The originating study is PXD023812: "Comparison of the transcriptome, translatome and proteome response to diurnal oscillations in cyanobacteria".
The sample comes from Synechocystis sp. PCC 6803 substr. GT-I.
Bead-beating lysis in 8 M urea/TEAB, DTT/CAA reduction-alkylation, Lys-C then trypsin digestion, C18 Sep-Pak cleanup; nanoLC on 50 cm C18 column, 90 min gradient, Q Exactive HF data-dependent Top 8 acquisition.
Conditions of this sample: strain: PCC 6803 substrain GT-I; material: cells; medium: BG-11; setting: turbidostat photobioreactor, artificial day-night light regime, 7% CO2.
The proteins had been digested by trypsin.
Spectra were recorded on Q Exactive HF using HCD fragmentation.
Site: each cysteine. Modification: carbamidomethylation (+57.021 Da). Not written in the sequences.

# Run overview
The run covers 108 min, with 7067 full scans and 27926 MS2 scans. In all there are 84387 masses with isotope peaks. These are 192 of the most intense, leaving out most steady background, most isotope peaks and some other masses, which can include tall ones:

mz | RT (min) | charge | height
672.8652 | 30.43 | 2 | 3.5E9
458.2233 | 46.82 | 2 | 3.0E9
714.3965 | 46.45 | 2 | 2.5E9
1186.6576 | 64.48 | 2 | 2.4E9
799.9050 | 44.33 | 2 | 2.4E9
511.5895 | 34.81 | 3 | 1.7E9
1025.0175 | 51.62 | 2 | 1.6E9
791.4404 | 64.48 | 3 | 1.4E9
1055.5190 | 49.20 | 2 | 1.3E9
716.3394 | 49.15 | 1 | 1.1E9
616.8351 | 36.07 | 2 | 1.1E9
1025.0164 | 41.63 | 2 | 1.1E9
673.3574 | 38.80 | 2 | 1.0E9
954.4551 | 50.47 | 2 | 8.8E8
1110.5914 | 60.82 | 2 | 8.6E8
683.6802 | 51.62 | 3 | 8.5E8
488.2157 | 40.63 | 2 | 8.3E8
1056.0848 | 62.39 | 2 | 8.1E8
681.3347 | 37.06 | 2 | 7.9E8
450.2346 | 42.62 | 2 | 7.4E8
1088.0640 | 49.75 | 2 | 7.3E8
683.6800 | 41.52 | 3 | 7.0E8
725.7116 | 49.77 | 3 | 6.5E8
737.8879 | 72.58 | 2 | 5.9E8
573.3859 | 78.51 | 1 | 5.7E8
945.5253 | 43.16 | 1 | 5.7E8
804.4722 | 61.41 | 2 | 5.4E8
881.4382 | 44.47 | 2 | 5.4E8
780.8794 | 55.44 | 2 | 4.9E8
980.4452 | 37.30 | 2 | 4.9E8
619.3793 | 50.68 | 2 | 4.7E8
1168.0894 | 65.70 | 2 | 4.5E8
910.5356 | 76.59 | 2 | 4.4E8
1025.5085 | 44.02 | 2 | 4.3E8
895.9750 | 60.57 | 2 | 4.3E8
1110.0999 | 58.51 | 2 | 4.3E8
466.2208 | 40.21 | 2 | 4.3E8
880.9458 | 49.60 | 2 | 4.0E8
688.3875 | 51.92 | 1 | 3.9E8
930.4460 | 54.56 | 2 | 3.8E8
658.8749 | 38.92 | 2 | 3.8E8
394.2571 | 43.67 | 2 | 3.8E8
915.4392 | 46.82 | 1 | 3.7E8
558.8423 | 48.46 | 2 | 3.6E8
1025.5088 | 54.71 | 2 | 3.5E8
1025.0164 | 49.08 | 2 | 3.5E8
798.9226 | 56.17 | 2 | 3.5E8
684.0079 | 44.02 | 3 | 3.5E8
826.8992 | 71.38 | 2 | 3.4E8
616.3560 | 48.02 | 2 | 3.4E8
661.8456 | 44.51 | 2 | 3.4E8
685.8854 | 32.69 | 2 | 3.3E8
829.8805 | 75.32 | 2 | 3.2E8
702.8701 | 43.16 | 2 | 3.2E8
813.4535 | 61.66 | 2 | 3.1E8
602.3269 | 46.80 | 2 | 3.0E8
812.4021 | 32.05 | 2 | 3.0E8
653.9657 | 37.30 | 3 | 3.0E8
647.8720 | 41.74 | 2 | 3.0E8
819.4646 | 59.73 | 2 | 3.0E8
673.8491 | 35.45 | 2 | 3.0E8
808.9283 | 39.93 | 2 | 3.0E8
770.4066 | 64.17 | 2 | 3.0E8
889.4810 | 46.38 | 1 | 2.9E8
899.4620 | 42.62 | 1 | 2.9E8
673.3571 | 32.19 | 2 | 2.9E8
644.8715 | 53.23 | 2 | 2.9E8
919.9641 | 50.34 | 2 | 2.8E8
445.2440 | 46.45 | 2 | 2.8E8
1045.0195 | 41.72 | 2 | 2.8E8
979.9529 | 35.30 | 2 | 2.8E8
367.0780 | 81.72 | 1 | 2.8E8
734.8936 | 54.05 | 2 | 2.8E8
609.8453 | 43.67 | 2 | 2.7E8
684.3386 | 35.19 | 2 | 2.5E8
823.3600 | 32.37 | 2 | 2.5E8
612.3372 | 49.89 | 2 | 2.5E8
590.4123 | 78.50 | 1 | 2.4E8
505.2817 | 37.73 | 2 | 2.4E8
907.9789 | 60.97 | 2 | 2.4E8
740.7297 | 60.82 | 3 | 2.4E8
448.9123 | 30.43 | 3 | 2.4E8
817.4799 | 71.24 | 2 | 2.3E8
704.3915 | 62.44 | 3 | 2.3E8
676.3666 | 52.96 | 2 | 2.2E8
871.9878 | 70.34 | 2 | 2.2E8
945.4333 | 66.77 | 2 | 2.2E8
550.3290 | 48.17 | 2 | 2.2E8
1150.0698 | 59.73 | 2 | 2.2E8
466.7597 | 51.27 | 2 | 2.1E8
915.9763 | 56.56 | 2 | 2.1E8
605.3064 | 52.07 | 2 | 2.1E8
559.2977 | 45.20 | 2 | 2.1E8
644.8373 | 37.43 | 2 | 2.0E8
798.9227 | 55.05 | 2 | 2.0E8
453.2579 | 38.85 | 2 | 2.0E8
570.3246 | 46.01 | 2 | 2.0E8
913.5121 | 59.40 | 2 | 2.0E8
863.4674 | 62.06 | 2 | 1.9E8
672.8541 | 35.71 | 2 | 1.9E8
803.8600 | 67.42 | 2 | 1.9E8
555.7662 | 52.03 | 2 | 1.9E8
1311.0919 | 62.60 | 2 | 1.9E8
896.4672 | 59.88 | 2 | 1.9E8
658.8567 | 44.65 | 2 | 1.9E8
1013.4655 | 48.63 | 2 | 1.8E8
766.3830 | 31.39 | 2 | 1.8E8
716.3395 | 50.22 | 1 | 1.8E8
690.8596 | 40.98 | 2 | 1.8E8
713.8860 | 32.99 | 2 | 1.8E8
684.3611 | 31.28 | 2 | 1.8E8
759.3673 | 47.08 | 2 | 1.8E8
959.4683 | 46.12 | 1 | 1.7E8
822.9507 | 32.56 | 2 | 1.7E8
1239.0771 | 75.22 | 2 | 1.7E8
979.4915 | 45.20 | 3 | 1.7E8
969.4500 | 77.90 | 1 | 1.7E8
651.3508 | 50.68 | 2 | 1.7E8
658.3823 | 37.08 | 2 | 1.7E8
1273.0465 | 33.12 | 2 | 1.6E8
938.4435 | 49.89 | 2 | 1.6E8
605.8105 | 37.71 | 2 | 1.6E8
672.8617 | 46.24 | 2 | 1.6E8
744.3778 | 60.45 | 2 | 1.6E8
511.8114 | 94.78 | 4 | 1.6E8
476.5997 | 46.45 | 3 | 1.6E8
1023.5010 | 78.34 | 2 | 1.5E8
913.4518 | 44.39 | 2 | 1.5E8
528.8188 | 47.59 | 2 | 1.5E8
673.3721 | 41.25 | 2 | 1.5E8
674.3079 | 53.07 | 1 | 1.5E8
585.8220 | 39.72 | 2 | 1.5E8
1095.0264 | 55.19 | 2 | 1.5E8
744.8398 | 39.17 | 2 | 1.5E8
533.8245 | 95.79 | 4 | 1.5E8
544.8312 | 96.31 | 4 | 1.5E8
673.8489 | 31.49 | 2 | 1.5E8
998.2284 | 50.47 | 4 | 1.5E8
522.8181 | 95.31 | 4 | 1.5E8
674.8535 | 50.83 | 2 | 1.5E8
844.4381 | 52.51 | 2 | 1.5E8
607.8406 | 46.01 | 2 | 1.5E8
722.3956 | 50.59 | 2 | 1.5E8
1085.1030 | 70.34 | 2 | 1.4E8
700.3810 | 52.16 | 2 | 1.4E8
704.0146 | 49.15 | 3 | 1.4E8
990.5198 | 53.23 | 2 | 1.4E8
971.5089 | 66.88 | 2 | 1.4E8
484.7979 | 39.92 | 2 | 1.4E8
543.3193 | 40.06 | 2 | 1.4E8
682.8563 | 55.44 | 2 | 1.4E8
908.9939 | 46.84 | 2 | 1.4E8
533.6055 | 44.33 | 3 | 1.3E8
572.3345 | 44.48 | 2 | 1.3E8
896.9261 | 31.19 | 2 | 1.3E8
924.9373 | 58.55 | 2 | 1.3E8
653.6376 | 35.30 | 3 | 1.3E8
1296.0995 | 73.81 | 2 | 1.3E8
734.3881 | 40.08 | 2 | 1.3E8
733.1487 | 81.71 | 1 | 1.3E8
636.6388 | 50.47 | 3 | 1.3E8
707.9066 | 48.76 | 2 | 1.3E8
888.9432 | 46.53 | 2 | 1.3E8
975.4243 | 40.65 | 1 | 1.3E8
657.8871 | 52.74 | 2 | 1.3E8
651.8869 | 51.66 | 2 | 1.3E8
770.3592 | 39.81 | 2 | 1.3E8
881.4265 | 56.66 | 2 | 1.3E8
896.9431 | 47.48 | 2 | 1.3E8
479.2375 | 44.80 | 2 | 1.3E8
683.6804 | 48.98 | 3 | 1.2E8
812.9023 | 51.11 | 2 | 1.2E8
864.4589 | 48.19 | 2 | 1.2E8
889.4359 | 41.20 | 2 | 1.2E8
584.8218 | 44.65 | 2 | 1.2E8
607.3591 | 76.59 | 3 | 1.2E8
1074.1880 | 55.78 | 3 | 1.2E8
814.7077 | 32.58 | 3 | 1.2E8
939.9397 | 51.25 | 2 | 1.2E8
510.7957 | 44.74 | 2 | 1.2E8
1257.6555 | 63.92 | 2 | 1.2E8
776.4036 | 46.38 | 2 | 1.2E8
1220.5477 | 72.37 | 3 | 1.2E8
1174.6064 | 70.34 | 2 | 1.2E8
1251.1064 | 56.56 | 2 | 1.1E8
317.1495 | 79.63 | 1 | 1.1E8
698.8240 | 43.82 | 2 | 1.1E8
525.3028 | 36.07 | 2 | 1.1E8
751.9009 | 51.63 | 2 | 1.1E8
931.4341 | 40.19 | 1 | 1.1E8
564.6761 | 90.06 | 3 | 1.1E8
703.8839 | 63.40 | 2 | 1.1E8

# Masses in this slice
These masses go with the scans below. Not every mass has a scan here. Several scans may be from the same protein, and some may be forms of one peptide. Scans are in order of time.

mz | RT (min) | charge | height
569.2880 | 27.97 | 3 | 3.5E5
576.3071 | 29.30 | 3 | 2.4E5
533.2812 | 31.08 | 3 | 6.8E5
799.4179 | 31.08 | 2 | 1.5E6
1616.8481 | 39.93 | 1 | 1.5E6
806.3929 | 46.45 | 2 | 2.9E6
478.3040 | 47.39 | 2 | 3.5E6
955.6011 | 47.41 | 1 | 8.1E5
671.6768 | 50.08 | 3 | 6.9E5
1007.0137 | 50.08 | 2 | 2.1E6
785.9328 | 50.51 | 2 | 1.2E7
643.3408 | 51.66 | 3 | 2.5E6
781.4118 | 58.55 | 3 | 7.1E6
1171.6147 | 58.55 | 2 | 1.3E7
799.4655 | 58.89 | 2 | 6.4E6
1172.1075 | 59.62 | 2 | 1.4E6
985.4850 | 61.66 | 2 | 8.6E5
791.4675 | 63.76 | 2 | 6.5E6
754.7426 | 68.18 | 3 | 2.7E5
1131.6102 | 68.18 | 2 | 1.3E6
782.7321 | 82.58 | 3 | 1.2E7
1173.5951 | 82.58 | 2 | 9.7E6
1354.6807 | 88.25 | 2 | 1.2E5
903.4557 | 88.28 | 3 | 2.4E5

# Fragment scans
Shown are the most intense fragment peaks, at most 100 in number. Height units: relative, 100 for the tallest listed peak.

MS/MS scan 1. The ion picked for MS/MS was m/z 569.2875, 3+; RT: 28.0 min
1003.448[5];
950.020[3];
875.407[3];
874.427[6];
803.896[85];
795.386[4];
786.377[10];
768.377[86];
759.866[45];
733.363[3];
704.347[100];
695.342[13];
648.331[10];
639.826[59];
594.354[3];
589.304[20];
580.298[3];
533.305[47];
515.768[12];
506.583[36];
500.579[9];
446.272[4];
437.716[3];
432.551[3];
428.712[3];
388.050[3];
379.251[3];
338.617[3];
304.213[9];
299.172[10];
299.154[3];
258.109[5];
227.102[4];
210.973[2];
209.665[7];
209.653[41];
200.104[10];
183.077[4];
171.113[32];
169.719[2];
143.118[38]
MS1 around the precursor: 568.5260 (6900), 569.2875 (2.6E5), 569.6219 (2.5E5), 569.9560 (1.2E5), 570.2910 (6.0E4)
Best hit: VAQETFRPEN[Deamidated]STIGR (near certain)
From: Protease (pqqE, P74305)
Peak assignments: 704.35 y(12)²⁺ | 768.38 y(13)²⁺ | 803.90 y(14)²⁺ | 639.83 y(11)²⁺ | 533.31 y(5) | 759.87 y(13)-NH3²⁺ | 143.12 a(2) | 171.11 b(2) | 589.30 y(10)²⁺ | 695.34 y(12)-H2O²⁺ | 515.77 y(9)²⁺ | 648.33 y(6) | 299.17 b(3) | 200.10 internal AQ | 874.43 y(8) | 258.11 internal QE | 795.39 y(14)-NH3²⁺ | 446.27 y(4) | 227.10 internal PE | 428.71 y(8)-H2O²⁺ | 580.30 y(10)-H2O²⁺ | 437.72 y(8)²⁺

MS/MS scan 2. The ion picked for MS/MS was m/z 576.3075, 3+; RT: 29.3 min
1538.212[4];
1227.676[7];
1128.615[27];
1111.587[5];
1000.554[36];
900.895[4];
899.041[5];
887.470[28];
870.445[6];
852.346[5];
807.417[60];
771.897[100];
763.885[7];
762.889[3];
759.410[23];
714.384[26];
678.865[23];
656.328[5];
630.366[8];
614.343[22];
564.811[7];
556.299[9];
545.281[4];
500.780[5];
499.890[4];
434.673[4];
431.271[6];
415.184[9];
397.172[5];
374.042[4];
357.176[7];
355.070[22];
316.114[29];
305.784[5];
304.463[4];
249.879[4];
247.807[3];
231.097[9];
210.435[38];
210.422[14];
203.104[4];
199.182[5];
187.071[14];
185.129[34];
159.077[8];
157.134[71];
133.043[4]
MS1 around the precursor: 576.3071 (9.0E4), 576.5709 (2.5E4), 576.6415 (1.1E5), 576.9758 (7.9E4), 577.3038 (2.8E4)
Best hit: LAN[Deamidated]AEVQLQEAQQRK (very likely)
From: Slr1276 protein (slr1276, P74188)
Peak assignments: 771.90 y(13)²⁺ | 157.13 a(2) | 807.42 y(14)²⁺ | 1000.55 y(8) | 185.13 b(2) | 316.11 internal N[Deamidated]AE | 887.47 y(7) | 1128.62 y(9) | 714.38 y(12)²⁺ | 678.87 y(11)²⁺ | 759.41 y(6) | 614.34 y(10)²⁺ | 187.07 internal AN[Deamidated] | 415.18 internal N[Deamidated]AEV | 556.30 y(9)-NH3²⁺ | 630.37 y(5) | 159.08 internal AN[Deamidated]-CO | 1227.68 y(10) | 357.18 internal EVQ | 564.81 y(9)²⁺ | 870.45 y(7)-NH3 | 431.27 y(3) | 500.78 y(8)²⁺ | 1111.59 y(9)-NH3 | 762.89 y(13)-H2O²⁺

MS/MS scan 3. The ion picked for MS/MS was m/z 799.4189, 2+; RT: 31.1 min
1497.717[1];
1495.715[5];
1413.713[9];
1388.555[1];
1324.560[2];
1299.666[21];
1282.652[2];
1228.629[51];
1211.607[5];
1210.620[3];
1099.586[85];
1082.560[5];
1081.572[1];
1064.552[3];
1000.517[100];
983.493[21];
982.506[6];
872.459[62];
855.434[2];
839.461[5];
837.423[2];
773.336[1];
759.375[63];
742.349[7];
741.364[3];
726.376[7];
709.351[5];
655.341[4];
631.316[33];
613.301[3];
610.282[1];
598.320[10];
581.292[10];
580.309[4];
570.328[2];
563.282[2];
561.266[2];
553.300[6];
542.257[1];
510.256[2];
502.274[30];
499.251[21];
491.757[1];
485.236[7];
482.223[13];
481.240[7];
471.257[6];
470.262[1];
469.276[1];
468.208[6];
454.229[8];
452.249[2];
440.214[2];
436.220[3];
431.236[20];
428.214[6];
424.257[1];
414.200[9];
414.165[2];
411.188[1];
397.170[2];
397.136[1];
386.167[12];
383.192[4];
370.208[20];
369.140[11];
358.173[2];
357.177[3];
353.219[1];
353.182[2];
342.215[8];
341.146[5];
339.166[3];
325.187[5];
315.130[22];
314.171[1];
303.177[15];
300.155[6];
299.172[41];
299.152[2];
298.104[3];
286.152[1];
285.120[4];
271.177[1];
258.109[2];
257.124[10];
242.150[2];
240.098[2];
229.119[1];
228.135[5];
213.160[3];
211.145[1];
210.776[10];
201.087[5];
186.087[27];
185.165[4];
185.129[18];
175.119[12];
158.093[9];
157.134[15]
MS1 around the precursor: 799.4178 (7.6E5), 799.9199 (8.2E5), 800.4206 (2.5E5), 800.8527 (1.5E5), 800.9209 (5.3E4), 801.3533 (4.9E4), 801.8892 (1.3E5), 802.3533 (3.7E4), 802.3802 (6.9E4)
Best hit: LANAEVQLQEAQQR (near certain)
From: Slr1276 protein (slr1276, P74188)
Peak assignments: 1000.52 y(8) | 1099.59 y(9) | 759.38 y(6) | 872.46 y(7) | 1228.63 y(10) | 299.17 b(3) | 631.32 y(5) | 502.27 y(4) | 186.09 internal AN | 315.13 internal NAE | 1299.67 y(11) | 983.49 y(8)-NH3 | 499.25 b(5) | 370.21 b(4) | 431.24 y(3) | 185.13 b(2) | 303.18 y(2) | 157.13 a(2) | 482.22 b(5)-NH3 | 175.12 y(1) | 386.17 internal ANAE | 598.32 b(6) | 257.12 internal QQ | 581.29 b(6)-NH3 | 1413.71 y(12) | 414.20 internal NAEV | 158.09 y(1)-NH3 | 342.22 a(4) | 726.38 b(7) | 742.35 y(6)-NH3 | 481.24 b(5)-H2O | 982.51 y(8)-H2O | 300.16 internal AEV | 471.26 a(5) | 428.21 internal AEVQ | 1211.61 y(10)-NH3 | 201.09 internal AE | 228.14 internal VQ | 1082.56 y(9)-NH3 | 709.35 b(7)-NH3 | 839.46 b(8) | 580.31 b(6)-H2O | 741.36 y(6)-H2O | 613.30 y(5)-H2O | 1210.62 y(10)-H2O | 357.18 internal EVQ | 339.17 internal EVQ-H2O | 242.15 internal QL | 240.10 internal QE-H2O | 353.18 b(4)-NH3 | 855.43 y(7)-NH3 | 258.11 internal QE | 570.33 a(6) | 469.28 internal VQLQ | 271.18 a(3) | 1081.57 y(9)-H2O | 491.76 y(8)-H2O²⁺ | 229.12 internal EV | 286.15 y(2)-NH3 | 470.26 internal EVQL

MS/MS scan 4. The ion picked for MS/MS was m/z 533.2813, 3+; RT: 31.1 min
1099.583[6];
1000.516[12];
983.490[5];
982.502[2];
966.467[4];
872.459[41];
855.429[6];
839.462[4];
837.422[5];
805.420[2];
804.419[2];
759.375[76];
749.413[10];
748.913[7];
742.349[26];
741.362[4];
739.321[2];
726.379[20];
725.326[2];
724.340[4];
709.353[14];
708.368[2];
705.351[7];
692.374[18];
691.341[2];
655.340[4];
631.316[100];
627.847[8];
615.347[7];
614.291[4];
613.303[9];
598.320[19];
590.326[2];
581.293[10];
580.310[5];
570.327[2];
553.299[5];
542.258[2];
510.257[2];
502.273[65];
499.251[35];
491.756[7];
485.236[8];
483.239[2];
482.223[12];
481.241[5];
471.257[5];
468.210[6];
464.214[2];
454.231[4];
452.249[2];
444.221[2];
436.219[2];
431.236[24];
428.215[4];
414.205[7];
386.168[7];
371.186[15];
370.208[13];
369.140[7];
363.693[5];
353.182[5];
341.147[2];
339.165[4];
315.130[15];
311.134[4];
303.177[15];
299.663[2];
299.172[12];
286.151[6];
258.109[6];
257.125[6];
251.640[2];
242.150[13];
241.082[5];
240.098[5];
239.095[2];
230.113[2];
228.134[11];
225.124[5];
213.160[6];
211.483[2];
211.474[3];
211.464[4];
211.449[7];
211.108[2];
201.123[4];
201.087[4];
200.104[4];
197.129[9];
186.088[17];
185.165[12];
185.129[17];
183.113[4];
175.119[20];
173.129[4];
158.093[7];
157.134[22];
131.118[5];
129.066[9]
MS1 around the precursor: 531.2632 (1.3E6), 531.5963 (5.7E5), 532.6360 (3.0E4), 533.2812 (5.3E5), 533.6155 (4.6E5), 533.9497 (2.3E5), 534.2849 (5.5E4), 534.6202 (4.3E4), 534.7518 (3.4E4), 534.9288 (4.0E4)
The same neutral mass as scan 3, in a different charge state and at about the same time. Shared peaks include scan 3's y(2), y(3), y(4), y(5), y(6), y(7), y(8) and y(9).
Best hit: LANAEVQLQEAQQR (near certain)
From: Slr1276 protein (slr1276, P74188)
Peak assignments: 631.32 y(5) | 759.38 y(6) | 502.27 y(4) | 872.46 y(7) | 499.25 b(5) | 742.35 y(6)-NH3 | 431.24 y(3) | 157.13 a(2) | 726.38 b(7) | 175.12 y(1) | 598.32 b(6) | 185.13 b(2) | 186.09 internal AN | 315.13 internal NAE | 371.19 y(6)-H2O²⁺ | 303.18 y(2) | 709.35 b(7)-NH3 | 242.15 internal QL | 370.21 b(4) | 299.17 b(3) | 1000.52 y(8) | 482.22 b(5)-NH3 | 228.13 internal VQ | 581.29 b(6)-NH3 | 613.30 y(5)-H2O | 491.76 y(8)-H2O²⁺ | 414.21 y(3)-NH3 | 158.09 y(1)-NH3 | 386.17 internal ANAE | 855.43 y(7)-NH3 | 286.15 y(2)-NH3 | 1099.58 y(9) | 258.11 internal QE | 257.13 internal QQ | 481.24 b(5)-H2O | 983.49 y(8)-NH3 | 580.31 b(6)-H2O | 471.26 a(5) | 353.18 b(4)-NH3 | 240.10 internal QE-H2O | 614.29 y(5)-NH3 | 201.09 internal AE | 741.36 y(6)-H2O | 428.22 internal AEVQ | 839.46 b(8) | 200.10 internal AQ | 251.64 y(4)²⁺ | 570.33 a(6) | 982.50 y(8)-H2O | 230.11 internal QE-CO | 708.37 b(7)-H2O

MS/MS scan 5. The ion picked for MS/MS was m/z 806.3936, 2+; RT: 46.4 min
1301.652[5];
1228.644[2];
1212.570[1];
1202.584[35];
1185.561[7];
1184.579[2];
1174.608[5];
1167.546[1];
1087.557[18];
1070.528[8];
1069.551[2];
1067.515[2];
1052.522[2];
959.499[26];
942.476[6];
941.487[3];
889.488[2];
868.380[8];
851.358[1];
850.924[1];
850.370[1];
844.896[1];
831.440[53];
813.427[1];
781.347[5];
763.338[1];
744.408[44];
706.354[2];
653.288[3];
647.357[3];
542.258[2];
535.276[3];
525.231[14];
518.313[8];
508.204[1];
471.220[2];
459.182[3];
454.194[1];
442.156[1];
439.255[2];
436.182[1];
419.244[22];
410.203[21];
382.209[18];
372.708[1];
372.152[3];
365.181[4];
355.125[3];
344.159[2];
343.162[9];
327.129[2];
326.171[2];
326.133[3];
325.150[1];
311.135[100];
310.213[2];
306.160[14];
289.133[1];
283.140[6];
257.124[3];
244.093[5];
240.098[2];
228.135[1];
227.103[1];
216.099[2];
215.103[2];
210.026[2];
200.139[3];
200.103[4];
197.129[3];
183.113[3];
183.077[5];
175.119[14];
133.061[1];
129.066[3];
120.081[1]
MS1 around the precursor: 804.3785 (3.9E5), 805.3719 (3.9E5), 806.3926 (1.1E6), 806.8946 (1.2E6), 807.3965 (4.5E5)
Best hit: [Gln->pyro-Glu]-QAQVDQQSPEVLMR (near certain)
From: Slr1276 protein (slr1276, P74188)
Peak assignments: 311.14 b(3) | 831.44 y(7) | 744.41 y(6) | 1202.58 y(10) | 959.50 y(8) | 419.24 y(3) | 410.20 b(4) | 1087.56 y(9) | 382.21 a(4) | 525.23 b(5) | 175.12 y(1) | 306.16 y(2) | 343.16 internal QVD | 1070.53 y(9)-NH3 | 518.31 y(4) | 868.38 b(8) | 1185.56 y(10)-NH3 | 283.14 a(3) | 942.48 y(8)-NH3 | 183.08 b(2) | 781.35 b(7) | 244.09 internal DQ | 1301.65 y(11) | 200.10 internal AQ | 653.29 b(6) | 535.28 y(9)-H2O²⁺ | 941.49 y(8)-H2O | 257.12 internal QQ | 200.14 internal QV-CO | 372.15 internal DQQ | 647.36 y(5) | 459.18 internal DQQS | 1184.58 y(10)-H2O | 344.16 internal QQS | 439.26 internal PEVL | 215.10 internal VD | 706.35 y(12)-H2O²⁺ | 1069.55 y(9)-H2O | 216.10 internal QS | 471.22 internal QVDQ | 326.17 internal PEV | 763.34 b(7)-H2O | 227.10 internal PE | 851.36 b(8)-NH3 | 850.37 b(8)-H2O | 508.20 b(5)-NH3 | 228.14 internal QV | 289.13 y(2)-NH3 | 813.43 y(7)-H2O

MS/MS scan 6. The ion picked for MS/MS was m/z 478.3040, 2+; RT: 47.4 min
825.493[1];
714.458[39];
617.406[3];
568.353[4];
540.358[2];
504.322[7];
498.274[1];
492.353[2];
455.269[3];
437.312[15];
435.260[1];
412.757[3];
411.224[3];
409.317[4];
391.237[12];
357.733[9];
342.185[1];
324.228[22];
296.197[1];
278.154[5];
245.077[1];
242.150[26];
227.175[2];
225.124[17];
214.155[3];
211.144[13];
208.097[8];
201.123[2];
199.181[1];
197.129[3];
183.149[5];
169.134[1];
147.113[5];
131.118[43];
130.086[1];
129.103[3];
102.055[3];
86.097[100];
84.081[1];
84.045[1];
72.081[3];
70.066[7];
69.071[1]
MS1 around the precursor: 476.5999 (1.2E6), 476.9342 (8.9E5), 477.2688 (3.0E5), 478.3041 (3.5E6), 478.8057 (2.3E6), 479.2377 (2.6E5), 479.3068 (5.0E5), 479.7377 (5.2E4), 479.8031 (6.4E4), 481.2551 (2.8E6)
Best hit: LQPLILMK (near certain)
From: Slr1276 protein (slr1276, P74188)
Peak assignments: 86.10 imm. L/I | 714.46 y(6) | 242.15 b(2) | 324.23 internal PLI | 225.12 b(2)-NH3 | 437.31 internal PLIL | 211.14 internal PL | 391.24 y(3) | 357.73 y(6)²⁺ | 70.07 imm. P | 504.32 y(4) | 278.15 y(2) | 147.11 y(1) | 183.15 internal PL-CO | 568.35 internal PLILM | 617.41 y(5) | 129.10 y(1)-H2O | 214.16 a(2) | 227.18 internal LI | 84.05 imm. Q-NH3 | 130.09 y(1)-NH3 | 825.49 y(7)-NH3 | 435.26 b(4)-NH3 | 199.18 internal LI-CO | 84.08 imm. K-NH3

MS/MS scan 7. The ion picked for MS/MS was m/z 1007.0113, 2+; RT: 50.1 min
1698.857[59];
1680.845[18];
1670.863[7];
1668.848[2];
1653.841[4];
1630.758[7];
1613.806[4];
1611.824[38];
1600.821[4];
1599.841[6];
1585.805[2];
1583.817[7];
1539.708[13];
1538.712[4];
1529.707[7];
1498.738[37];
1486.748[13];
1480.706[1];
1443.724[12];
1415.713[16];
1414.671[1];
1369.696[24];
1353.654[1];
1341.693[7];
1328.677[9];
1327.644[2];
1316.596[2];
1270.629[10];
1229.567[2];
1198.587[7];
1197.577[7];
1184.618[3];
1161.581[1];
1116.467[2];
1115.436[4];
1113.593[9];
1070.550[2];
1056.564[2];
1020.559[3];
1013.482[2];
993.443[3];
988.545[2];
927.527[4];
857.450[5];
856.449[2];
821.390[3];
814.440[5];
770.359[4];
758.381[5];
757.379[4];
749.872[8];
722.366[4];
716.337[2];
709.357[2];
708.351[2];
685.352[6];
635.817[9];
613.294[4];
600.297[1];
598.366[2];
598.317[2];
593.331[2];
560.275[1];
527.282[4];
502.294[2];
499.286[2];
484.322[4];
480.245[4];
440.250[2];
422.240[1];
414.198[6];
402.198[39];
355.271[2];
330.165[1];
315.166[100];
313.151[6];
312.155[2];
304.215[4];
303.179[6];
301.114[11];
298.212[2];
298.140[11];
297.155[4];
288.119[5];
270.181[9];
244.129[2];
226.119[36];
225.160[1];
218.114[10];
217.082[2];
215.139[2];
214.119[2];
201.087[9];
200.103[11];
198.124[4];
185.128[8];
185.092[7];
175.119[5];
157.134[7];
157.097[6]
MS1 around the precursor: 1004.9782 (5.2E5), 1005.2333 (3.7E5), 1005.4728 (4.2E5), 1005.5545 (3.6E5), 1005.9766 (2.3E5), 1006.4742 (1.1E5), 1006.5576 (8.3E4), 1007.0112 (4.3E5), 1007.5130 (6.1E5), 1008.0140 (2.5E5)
Best hit: DGQILASGSAGELSENPLVR (very likely)
From: ABC transporter (slr0251, P72710)
Peak assignments: 1415.71 y(14) | 1486.75 y(15) | 301.11 b(3) | 1113.59 y(10) | 1328.68 y(13) | 1529.71 b(16) | 414.20 b(4) | 1599.84 y(16) | 685.35 b(7) | 814.44 y(7) | 175.12 y(1) | 927.53 y(8) | 484.32 y(4) | 527.28 b(5) | 1184.62 y(11) | 598.37 y(5) | 598.32 b(6) | 1056.56 y(9) | 499.29 a(5) | 708.35 y(14)²⁺

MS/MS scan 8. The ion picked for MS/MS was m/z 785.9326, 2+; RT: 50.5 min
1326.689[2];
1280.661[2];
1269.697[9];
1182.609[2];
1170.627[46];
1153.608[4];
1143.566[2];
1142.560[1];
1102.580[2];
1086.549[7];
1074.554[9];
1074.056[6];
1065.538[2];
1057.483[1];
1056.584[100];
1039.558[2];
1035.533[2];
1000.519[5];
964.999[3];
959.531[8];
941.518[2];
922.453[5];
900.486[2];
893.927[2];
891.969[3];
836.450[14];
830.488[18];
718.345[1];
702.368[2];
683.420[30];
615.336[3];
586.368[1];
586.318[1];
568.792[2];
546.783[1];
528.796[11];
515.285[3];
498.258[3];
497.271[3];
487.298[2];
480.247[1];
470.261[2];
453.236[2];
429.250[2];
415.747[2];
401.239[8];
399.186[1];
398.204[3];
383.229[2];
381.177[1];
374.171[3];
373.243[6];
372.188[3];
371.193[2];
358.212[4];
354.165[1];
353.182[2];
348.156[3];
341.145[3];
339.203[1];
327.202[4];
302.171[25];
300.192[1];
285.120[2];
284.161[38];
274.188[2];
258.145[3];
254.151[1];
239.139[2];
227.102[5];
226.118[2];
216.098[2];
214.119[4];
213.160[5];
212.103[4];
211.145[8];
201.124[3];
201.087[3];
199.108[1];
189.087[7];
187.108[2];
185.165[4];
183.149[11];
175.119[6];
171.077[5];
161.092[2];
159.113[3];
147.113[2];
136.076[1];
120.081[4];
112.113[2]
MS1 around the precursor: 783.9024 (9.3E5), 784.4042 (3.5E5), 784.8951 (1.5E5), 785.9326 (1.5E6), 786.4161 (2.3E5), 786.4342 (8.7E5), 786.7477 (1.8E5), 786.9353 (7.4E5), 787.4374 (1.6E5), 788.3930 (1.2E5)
Best hit: TSLVNPEFPVNVVR (near certain)
From: Slr1276 protein (slr1276, P74188)
Peak assignments: 1056.58 y(9) | 1170.63 y(10) | 284.16 b(3)-H2O | 683.42 y(6) | 302.17 b(3) | 830.49 y(7) | 528.80 y(9)²⁺ | 1269.70 y(11) | 401.24 b(4) | 959.53 y(8) | 189.09 b(2) | 175.12 y(1) | 373.24 a(4) | 171.08 b(2)-H2O | 227.10 internal PE | 213.16 internal LV | 327.20 internal LVN | 185.17 internal LV-CO | 120.08 imm. F | 214.12 internal VN | 212.10 internal NP | 1153.61 y(10)-NH3 | 498.26 b(5)-NH3 | 515.29 b(5) | 497.27 b(5)-H2O | 201.12 internal SL | 341.15 internal NPE | 374.17 internal PEF | 487.30 y(4) | 1039.56 y(9)-NH3 | 383.23 b(4)-H2O | 274.19 y(2) | 941.52 y(8)-H2O | 1280.66 b(12)-NH3 | 415.75 y(7)²⁺ | 161.09 a(2) | 300.19 internal SLV | 199.11 internal PE-CO | 586.37 y(5)

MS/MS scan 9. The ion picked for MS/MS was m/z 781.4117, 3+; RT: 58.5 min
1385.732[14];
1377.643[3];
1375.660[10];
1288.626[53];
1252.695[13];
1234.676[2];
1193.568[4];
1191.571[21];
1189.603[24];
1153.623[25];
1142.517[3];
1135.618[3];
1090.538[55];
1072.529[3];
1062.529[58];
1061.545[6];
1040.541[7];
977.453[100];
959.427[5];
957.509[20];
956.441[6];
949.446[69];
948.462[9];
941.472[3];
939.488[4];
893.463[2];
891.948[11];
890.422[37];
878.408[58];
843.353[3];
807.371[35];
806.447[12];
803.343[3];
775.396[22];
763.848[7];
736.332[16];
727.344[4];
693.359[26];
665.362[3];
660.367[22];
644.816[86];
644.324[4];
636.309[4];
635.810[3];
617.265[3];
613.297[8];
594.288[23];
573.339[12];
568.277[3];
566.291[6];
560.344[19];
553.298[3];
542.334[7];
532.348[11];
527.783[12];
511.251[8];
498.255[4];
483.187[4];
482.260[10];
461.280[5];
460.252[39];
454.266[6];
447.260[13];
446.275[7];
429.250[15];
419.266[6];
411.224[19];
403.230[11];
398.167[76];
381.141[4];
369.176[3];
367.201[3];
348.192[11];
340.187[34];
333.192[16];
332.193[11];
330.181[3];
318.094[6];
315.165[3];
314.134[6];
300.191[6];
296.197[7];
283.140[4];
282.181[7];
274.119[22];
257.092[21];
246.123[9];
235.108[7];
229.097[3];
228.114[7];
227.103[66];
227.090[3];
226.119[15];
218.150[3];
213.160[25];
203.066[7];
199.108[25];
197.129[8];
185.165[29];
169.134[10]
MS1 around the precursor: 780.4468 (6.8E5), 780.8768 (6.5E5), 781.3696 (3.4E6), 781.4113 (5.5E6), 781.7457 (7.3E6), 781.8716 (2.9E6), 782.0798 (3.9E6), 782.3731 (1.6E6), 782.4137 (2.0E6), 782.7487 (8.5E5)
Best hit: LVSFLPQGDPVVISDDSLGANAK (near certain)
From: Slr1276 protein (slr1276, P74188)
Peak assignments: 977.45 y(10) | 398.17 internal PQGD | 1090.54 y(11) | 460.25 y(5) | 890.42 y(9) | 185.17 a(2) | 213.16 b(2) | 1153.62 b(11) | 1189.60 y(12) | 594.29 internal PQGDPV | 775.40 y(8) | 660.37 y(7) | 957.51 b(9) | 560.34 b(5) | 411.22 internal DPVV | 429.25 b(4)-H2O | 1385.73 y(14) | 1252.70 b(12) | 447.26 b(4) | 573.34 y(6) | 332.19 y(3) | 348.19 internal SFL | 891.95 y(18)²⁺ | 532.35 a(5) | 403.23 y(4) | 282.18 b(3)-H2O | 296.20 internal PVV | 542.33 b(5)-H2O | 419.27 a(4) | 300.19 b(3) | 318.09 internal SDD | 283.14 internal PQG | 939.49 b(9)-H2O | 1072.53 y(11)-H2O | 330.18 internal SFL-H2O | 218.15 y(2) | 315.17 y(3)-NH3 | 369.18 internal GDPV | 1135.62 b(11)-H2O | 1234.68 b(12)-H2O

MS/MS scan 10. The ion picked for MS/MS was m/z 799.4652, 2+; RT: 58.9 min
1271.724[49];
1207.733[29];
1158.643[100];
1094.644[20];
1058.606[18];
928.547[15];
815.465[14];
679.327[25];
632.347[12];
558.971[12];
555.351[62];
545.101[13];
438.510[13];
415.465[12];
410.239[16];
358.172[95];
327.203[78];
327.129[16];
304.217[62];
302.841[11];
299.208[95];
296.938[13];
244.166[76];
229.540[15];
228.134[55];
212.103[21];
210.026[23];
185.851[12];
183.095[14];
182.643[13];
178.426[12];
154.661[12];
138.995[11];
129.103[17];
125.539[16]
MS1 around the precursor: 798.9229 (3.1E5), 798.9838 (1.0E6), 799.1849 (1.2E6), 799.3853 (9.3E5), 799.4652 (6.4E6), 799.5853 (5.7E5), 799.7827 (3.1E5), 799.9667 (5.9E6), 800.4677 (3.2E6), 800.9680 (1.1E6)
Best hit: IGGVITELM[Oxidation]LPTLPK (near certain)
From: Putative OxPP cycle protein OpcA (opcA, P73720)
Peak assignments: 1158.64 y(10) | 299.21 a(4) | 327.20 b(4) | 244.17 y(2) | 555.35 y(5) | 228.13 b(3) | 1271.72 y(11) | 1207.73 y(11)-CH4SO | 1094.64 y(10)-CH4SO | 129.10 y(1)-H2O | 928.55 y(8) | 815.47 y(7)

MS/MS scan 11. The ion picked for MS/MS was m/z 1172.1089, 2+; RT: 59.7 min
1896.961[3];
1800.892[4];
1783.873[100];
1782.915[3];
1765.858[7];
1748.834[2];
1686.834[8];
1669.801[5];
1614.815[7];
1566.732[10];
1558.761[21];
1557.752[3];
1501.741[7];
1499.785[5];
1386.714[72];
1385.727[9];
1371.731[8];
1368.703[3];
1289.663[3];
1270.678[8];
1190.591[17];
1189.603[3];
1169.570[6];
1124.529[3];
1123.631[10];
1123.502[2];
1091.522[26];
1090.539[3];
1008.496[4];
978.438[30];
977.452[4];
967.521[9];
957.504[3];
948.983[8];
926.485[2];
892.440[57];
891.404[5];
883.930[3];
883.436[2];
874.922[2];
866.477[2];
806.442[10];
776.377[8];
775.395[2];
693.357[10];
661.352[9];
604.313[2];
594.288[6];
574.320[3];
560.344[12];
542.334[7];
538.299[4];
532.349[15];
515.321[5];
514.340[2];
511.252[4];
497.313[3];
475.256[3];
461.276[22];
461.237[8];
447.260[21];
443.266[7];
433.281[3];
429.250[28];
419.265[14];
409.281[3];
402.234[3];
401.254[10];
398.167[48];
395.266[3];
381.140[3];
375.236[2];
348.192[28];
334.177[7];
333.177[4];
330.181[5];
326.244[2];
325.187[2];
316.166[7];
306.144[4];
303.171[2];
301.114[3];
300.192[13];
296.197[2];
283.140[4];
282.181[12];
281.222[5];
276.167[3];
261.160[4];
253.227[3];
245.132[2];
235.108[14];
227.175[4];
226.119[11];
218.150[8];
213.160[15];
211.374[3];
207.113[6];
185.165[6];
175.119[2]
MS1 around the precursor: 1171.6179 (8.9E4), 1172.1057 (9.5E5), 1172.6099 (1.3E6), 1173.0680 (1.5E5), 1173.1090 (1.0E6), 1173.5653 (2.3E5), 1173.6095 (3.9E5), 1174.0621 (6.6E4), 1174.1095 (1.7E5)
Against scan 9, the neutral mass is about 0.99 Da heavier. The peaks in common include scan 9's b(2), b(3), b(4), b(5), b(9) and y(2). Moved by the same mass: scan 9's y(3) to 333.18, y(5) to 461.24, y(6) to 574.32, y(7) to 661.35, y(8) to 776.38.
Best hit: LVSFLPQGDPVVISDDSLGAN[Deamidated]AK (near certain)
From: Slr1276 protein (slr1276, P74188)
Peak assignments: 1783.87 y(18) | 1386.71 y(14) | 892.44 y(18)²⁺ | 398.17 internal PQGD | 978.44 y(10) | 429.25 b(4)-H2O | 348.19 internal SFL | 1091.52 y(11) | 447.26 b(4) | 1558.76 y(16) | 1190.59 y(12) | 532.35 a(5) | 213.16 b(2) | 235.11 internal SF | 419.27 a(4) | 300.19 b(3) | 560.34 b(5) | 282.18 b(3)-H2O | 226.12 internal PQ | 661.35 y(7) | 461.24 y(5) | 776.38 y(8) | 218.15 y(2) | 1686.83 y(17) | 948.98 y(19)²⁺ | 1501.74 y(15) | 334.18 internal VSF | 542.33 b(5)-H2O | 316.17 internal VSF-H2O | 1765.86 y(18)-H2O | 185.17 a(2) | 594.29 internal PQGDPV | 207.11 internal SF-CO | 330.18 internal SFL-H2O | 1669.80 y(17)-NH3 | 891.40 y(9) | 333.18 y(3) | 261.16 internal FL | 283.14 internal PQG | 883.93 y(18)-NH3²⁺ | 1896.96 y(19) | 574.32 y(6) | 301.11 internal QGD | 409.28 internal PVVI | 957.50 b(9) | 1368.70 y(14)-H2O | 1289.66 y(13) | 296.20 internal PVV | 883.44 y(18)-H2O²⁺

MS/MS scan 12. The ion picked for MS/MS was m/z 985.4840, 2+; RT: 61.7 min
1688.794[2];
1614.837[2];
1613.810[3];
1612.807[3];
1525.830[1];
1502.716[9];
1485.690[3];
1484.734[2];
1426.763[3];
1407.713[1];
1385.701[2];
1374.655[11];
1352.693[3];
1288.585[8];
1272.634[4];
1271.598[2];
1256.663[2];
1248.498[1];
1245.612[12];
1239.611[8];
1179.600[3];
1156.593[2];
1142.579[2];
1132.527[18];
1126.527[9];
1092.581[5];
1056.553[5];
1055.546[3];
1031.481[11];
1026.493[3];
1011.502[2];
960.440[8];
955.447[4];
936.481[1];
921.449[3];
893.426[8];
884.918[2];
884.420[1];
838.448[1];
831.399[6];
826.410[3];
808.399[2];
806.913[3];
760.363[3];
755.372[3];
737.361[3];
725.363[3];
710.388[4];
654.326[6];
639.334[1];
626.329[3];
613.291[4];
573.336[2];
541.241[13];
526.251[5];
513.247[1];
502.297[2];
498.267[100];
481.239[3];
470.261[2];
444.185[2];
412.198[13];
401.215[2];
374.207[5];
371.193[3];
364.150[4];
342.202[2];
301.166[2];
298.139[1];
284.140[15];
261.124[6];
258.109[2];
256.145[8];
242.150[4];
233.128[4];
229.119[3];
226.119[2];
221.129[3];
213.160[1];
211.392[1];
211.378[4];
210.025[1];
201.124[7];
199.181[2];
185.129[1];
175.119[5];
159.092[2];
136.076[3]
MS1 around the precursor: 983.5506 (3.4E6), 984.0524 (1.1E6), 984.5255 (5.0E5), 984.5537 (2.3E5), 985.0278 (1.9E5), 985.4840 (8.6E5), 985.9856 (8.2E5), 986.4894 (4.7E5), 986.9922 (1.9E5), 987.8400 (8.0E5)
Best hit: LAPWQELTAEAFDPPER (near certain)
From: Putative OxPP cycle protein OpcA (opcA, P73720)
Peak assignments: 498.27 y(4) | 1132.53 y(10) | 284.14 internal PW | 412.20 internal PWQ | 541.24 internal PWQE | 1245.61 y(11) | 1374.66 y(12) | 1031.48 y(9) | 1502.72 y(13) | 893.43 y(15)²⁺ | 960.44 y(8) | 256.15 internal PW-CO | 831.40 y(7) | 654.33 internal PWQEL | 175.12 y(1) | 613.29 y(5) | 725.36 b(6) | 1485.69 y(13)-NH3 | 755.37 internal PWQELT | 760.36 y(6) | 481.24 y(4)-NH3 | 371.19 internal QEL | 258.11 internal QE | 159.09 imm. W | 884.92 y(15)-NH3²⁺ | 1688.79 y(14) | 401.22 y(3) | 444.19 internal WQE | 884.42 y(15)-H2O²⁺ | 838.45 b(7) | 185.13 b(2)

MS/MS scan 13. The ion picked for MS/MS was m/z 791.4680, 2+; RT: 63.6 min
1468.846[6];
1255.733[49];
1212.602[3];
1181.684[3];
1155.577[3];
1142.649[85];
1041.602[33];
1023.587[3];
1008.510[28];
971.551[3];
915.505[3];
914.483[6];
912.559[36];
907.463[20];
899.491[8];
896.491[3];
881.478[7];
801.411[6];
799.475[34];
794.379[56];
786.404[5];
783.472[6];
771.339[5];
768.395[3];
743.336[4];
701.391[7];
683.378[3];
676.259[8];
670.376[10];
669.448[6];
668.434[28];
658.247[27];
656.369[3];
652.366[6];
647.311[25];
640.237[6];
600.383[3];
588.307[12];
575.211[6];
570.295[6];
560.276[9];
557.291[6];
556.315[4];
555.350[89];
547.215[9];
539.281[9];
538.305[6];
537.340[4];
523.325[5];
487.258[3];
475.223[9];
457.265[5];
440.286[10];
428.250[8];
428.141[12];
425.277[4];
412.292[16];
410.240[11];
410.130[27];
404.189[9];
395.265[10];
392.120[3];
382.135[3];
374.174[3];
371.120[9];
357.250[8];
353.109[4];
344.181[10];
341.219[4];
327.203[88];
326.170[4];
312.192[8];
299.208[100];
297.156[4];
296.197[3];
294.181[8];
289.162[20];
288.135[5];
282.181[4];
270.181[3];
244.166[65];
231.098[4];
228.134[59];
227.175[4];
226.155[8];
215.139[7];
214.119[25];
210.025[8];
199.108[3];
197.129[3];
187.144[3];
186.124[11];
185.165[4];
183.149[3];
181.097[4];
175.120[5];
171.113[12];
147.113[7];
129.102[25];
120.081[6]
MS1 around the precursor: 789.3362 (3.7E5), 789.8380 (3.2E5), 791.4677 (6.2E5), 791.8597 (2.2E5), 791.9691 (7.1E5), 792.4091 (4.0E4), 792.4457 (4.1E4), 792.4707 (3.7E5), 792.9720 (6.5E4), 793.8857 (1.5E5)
Relative to scan 10, this peptide measures about 15.99 Da lighter. The peaks in common include scan 10's b(3), b(4), y(2) and y(5). Shifted by that mass: scan 10's y(7) to 799.48, y(8) to 912.56, y(10) to 1142.65, y(11) to 1255.73.
Best hit: IGGVITELMLPTLPK (near certain)
From: Putative OxPP cycle protein OpcA (opcA, P73720)
Peak assignments: 299.21 a(4) | 555.35 y(5) | 327.20 b(4) | 1142.65 y(10) | 244.17 y(2) | 228.13 b(3) | 1255.73 y(11) | 912.56 y(8) | 799.48 y(7) | 1041.60 y(9) | 668.43 y(6) | 214.12 internal GGV | 129.10 y(1)-H2O | 412.29 a(5) | 171.11 b(2) | 670.38 b(7) | 344.18 internal ITE | 440.29 b(5) | 475.22 internal TELM | 357.25 y(3) | 226.16 y(2)-H2O | 294.18 internal LPT-H2O | 312.19 internal LPT | 215.14 internal IT | 147.11 y(1) | 652.37 b(7)-H2O | 1468.85 y(14) | 523.33 b(6)-H2O | 457.27 internal ITEL | 326.17 internal ITE-H2O | 425.28 internal LPTL | 537.34 y(5)-H2O | 231.10 internal TE | 181.10 internal PT-H2O | 1023.59 y(9)-H2O | 197.13 internal IT-H2O | 187.14 internal IT-CO | 487.26 internal ELML | 199.11 internal PT | 270.18 internal GVI | 896.49 b(9)-H2O | 374.17 internal ELM

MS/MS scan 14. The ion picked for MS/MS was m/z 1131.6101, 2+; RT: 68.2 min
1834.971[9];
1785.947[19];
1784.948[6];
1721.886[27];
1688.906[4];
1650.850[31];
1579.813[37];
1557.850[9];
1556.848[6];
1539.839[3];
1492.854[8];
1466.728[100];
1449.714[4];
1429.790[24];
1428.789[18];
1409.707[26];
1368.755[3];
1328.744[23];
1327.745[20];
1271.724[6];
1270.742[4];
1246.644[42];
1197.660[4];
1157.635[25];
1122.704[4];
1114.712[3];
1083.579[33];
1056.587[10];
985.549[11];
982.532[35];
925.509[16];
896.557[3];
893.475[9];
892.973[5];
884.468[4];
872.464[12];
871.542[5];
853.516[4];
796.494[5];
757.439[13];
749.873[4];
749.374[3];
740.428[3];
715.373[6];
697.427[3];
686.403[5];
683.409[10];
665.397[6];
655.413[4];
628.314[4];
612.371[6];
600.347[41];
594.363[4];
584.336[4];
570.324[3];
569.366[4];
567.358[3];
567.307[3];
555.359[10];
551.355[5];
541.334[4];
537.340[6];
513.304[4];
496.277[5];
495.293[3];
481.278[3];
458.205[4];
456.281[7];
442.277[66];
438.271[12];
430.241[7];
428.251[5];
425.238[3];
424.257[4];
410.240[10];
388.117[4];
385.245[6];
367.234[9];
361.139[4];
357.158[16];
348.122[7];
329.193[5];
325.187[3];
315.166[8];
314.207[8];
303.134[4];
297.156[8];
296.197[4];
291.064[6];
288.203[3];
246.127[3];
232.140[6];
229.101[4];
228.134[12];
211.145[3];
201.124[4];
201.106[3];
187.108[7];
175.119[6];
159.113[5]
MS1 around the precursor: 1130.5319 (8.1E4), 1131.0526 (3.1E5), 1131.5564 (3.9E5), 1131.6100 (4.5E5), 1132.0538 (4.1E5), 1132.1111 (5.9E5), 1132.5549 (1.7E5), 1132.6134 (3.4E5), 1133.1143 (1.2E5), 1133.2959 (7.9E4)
Best hit: VQSLLAALGYYTGPIDGITGPR (near certain)
From: Putative OxPP cycle protein OpcA (opcA, P73720)
Peak assignments: 1466.73 y(14) | 1246.64 y(12) | 600.35 y(6) | 1579.81 y(15) | 982.53 y(10) | 1083.58 y(11) | 1650.85 y(16) | 1721.89 y(17) | 1409.71 y(13) | 925.51 y(9) | 228.13 b(2) | 683.41 b(7) | 410.24 b(4)-H2O | 1834.97 y(18) | 297.16 b(3)-H2O | 315.17 b(3) | 314.21 internal SLL | 430.24 y(4) | 612.37 b(6) | 385.25 internal SLLA | 175.12 y(1) | 665.40 b(7)-H2O | 715.37 y(7) | 428.25 b(4) | 329.19 y(3) | 796.49 b(8) | 496.28 internal PIDGI | 296.20 internal SLL-H2O | 655.41 a(7) | 541.33 b(5) | 201.12 internal SL | 853.52 b(9) | 1449.71 y(14)-NH3 | 594.36 b(6)-H2O | 211.15 internal PI

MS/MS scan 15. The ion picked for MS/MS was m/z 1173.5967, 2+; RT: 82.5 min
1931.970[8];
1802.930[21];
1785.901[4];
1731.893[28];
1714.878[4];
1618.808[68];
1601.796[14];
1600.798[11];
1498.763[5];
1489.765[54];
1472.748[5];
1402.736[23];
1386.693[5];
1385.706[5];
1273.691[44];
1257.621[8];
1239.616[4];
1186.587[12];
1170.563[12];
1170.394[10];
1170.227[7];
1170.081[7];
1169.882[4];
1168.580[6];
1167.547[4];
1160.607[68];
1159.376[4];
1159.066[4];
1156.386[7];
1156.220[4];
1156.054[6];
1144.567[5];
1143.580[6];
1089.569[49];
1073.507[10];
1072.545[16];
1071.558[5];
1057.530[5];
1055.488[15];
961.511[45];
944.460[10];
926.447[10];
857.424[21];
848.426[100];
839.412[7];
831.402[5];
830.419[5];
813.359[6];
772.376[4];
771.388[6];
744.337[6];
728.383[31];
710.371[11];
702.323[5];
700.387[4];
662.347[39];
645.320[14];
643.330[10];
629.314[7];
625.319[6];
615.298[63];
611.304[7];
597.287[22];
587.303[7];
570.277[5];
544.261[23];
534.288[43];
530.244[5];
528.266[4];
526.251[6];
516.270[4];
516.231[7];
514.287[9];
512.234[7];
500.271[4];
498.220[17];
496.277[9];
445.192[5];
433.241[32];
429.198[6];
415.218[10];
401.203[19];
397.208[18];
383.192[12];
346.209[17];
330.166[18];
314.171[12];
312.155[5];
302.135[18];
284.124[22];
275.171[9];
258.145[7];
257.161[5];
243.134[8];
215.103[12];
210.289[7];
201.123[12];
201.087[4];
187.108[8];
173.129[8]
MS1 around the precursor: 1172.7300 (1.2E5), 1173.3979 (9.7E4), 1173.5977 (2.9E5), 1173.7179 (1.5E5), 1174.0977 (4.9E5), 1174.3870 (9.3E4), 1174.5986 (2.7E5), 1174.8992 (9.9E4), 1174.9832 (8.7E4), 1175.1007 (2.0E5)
Best hit: DVSLEAIESELAQIWQTSAQK (near certain)
From: Putative OxPP cycle protein OpcA (opcA, P73720)
Peak assignments: 848.43 y(7) | 1160.61 y(10) | 1618.81 y(14) | 615.30 b(6) | 1489.77 y(13) | 1089.57 y(9) | 961.51 y(8) | 1273.69 y(11) | 534.29 y(5) | 662.35 y(6) | 433.24 y(4) | 728.38 b(7) | 1731.89 y(15) | 1402.74 y(12) | 544.26 b(5) | 284.12 b(3)-H2O | 597.29 b(6)-H2O | 857.42 b(8) | 1802.93 y(16) | 401.20 internal SLEA | 302.14 b(3) | 397.21 b(4)-H2O | 330.17 internal SLE | 346.21 y(3) | 1072.55 y(9)-NH3 | 1055.49 b(10)-H2O | 645.32 y(6)-NH3 | 1601.80 y(14)-H2O 13C | 215.10 b(2) | 201.12 internal SL | 314.17 internal LEA | 1186.59 b(11) | 710.37 b(7)-H2O | 1600.80 y(14)-H2O | 944.46 b(9) | 415.22 b(4) | 1073.51 b(10) | 926.45 b(9)-H2O | 275.17 y(2) | 1257.62 b(12) | 173.13 internal SL-CO | 243.13 internal LE | 1931.97 y(17) | 187.11 a(2) | 258.15 y(2)-NH3 | 587.30 a(6) | 839.41 b(8)-H2O | 526.25 b(5)-H2O | 1143.58 y(10)-NH3 | 1168.58 b(11)-H2O | 257.16 y(2)-H2O | 831.40 y(7)-NH3 | 1498.76 b(14) | 830.42 y(7)-H2O | 312.16 internal SLE-H2O | 1472.75 y(13)-NH3 | 1071.56 y(9)-H2O | 1714.88 y(15)-NH3 | 700.39 a(7) | 1785.90 y(16)-NH3 | 201.09 internal EA | 516.27 a(5) | 1239.62 b(12)-H2O

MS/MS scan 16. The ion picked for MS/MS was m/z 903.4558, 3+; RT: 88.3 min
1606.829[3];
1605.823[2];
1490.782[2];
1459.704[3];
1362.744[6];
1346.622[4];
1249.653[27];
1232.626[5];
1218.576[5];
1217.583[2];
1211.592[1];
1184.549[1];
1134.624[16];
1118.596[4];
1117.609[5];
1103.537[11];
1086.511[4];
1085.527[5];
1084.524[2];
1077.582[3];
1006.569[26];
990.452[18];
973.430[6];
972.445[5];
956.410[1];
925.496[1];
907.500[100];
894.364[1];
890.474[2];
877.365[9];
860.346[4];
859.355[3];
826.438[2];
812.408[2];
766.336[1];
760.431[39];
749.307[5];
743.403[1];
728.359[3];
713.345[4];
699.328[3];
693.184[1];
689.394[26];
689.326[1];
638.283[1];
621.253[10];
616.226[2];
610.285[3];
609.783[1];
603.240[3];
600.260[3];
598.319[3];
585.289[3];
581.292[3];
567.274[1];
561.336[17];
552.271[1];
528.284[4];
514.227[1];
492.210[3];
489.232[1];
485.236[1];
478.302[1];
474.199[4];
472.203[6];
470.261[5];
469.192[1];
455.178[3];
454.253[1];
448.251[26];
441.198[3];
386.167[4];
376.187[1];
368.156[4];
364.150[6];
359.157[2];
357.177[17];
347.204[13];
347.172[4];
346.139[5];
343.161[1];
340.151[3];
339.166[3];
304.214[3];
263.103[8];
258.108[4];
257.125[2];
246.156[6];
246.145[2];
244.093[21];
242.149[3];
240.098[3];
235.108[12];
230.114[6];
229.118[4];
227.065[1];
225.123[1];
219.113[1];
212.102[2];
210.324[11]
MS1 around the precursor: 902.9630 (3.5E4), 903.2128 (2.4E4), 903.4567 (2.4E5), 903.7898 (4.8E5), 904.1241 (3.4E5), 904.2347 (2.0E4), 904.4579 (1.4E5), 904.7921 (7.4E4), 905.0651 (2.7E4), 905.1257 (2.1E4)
Best hit: DFTQEQQLLDQLDQVFAQITTAR (near certain)
From: Protease (pqqE, P74305)
Peak assignments: 907.50 y(8) | 760.43 y(7) | 1249.65 y(11) | 1006.57 y(9) | 448.25 y(4) | 689.39 y(6) | 244.09 internal DQ | 990.45 b(8) | 561.34 y(5) | 357.18 internal LDQ | 1134.62 y(10) | 347.20 y(3) | 235.11 a(2) | 1103.54 b(9) | 621.25 b(5) | 877.37 b(7) | 263.10 b(2) | 230.11 internal TQ | 973.43 b(8)-NH3 | 364.15 b(3) | 472.20 internal DQLD | 1362.74 y(12) | 246.16 y(2) | 470.26 internal QLLD | 749.31 b(6) | 1117.61 y(10)-NH3 | 1232.63 y(11)-NH3 | 972.45 b(8)-H2O | 346.14 b(3)-H2O | 1085.53 b(9)-H2O | 229.12 internal LD | 1086.51 b(9)-NH3 | 474.20 b(4)-H2O | 1346.62 b(11) | 386.17 internal QEQ | 347.17 internal FAQ | 258.11 internal QE | 368.16 internal QEQ-H2O | 860.35 b(7)-NH3 | 240.10 internal QE-H2O | 492.21 b(4) | 1459.70 b(12) | 242.15 internal QL | 1606.83 y(14) 13C | 859.36 b(7)-H2O | 603.24 b(5)-H2O | 1605.82 y(14) | 359.16 internal TQE | 257.13 internal QQ | 890.47 y(8)-NH3 | 212.10 internal TQ-H2O | 219.11 internal FA | 343.16 internal DQV | 485.24 internal QLDQ | 514.23 internal QEQQ | 743.40 y(7)-NH3 | 454.25 y(8)²⁺

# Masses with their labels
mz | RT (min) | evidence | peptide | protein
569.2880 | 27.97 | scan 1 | VAQETFRPEN[Deamidated]STIGR | pqqE
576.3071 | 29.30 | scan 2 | LAN[Deamidated]AEVQLQEAQQRK | Slr1276 protein (P74188)
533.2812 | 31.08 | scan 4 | LANAEVQLQEAQQR | Slr1276 protein (P74188)
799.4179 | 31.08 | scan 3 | LANAEVQLQEAQQR | Slr1276 protein (P74188)
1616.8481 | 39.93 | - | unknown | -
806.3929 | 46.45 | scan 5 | [Gln->pyro-Glu]-QAQVDQQSPEVLMR | Slr1276 protein (P74188)
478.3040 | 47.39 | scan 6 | LQPLILMK | Slr1276 protein (P74188)
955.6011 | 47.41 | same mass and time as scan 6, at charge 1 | LQPLILMK | Slr1276 protein (P74188)
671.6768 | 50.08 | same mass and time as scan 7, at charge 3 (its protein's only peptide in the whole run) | DGQILASGSAGELSENPLVR | ABC transporter (P72710) (rests on one peptide)
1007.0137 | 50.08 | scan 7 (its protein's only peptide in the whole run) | DGQILASGSAGELSENPLVR | ABC transporter (P72710) (rests on one peptide)
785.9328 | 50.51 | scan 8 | TSLVNPEFPVNVVR | Slr1276 protein (P74188)
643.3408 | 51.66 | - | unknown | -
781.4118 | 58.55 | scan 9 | LVSFLPQGDPVVISDDSLGANAK | Slr1276 protein (P74188)
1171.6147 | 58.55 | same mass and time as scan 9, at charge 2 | LVSFLPQGDPVVISDDSLGANAK | Slr1276 protein (P74188)
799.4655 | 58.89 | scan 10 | IGGVITELM[Oxidation]LPTLPK | opcA
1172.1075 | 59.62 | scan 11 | LVSFLPQGDPVVISDDSLGAN[Deamidated]AK | Slr1276 protein (P74188)
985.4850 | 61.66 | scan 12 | LAPWQELTAEAFDPPER | opcA
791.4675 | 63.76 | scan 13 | IGGVITELMLPTLPK | opcA
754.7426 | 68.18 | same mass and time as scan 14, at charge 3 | VQSLLAALGYYTGPIDGITGPR | opcA
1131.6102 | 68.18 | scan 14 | VQSLLAALGYYTGPIDGITGPR | opcA
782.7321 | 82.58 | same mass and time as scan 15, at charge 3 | DVSLEAIESELAQIWQTSAQK | opcA
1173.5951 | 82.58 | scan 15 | DVSLEAIESELAQIWQTSAQK | opcA
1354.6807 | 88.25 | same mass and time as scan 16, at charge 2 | DFTQEQQLLDQLDQVFAQITTAR | pqqE
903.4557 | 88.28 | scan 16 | DFTQEQQLLDQLDQVFAQITTAR | pqqE

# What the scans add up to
- Scans 1 and 16: 2 peptides of Protease (pqqE, P74305). These scans cover residues 120-142 and 502-516 of its 524 residues.
- Scans 2, 3, 4, 5, 6, 8, 9 and 11: 6 peptides of Slr1276 protein (slr1276, P74188). These scans cover residues 76-89, 91-105, 136-158, 187-194 and 198-211 of its 275 residues.
- Scans 10, 12, 13, 14 and 15: 4 peptides of Putative OxPP cycle protein OpcA (opcA, P73720). These scans cover residues 35-55, 77-98, 220-234 and 294-310 of its 475 residues.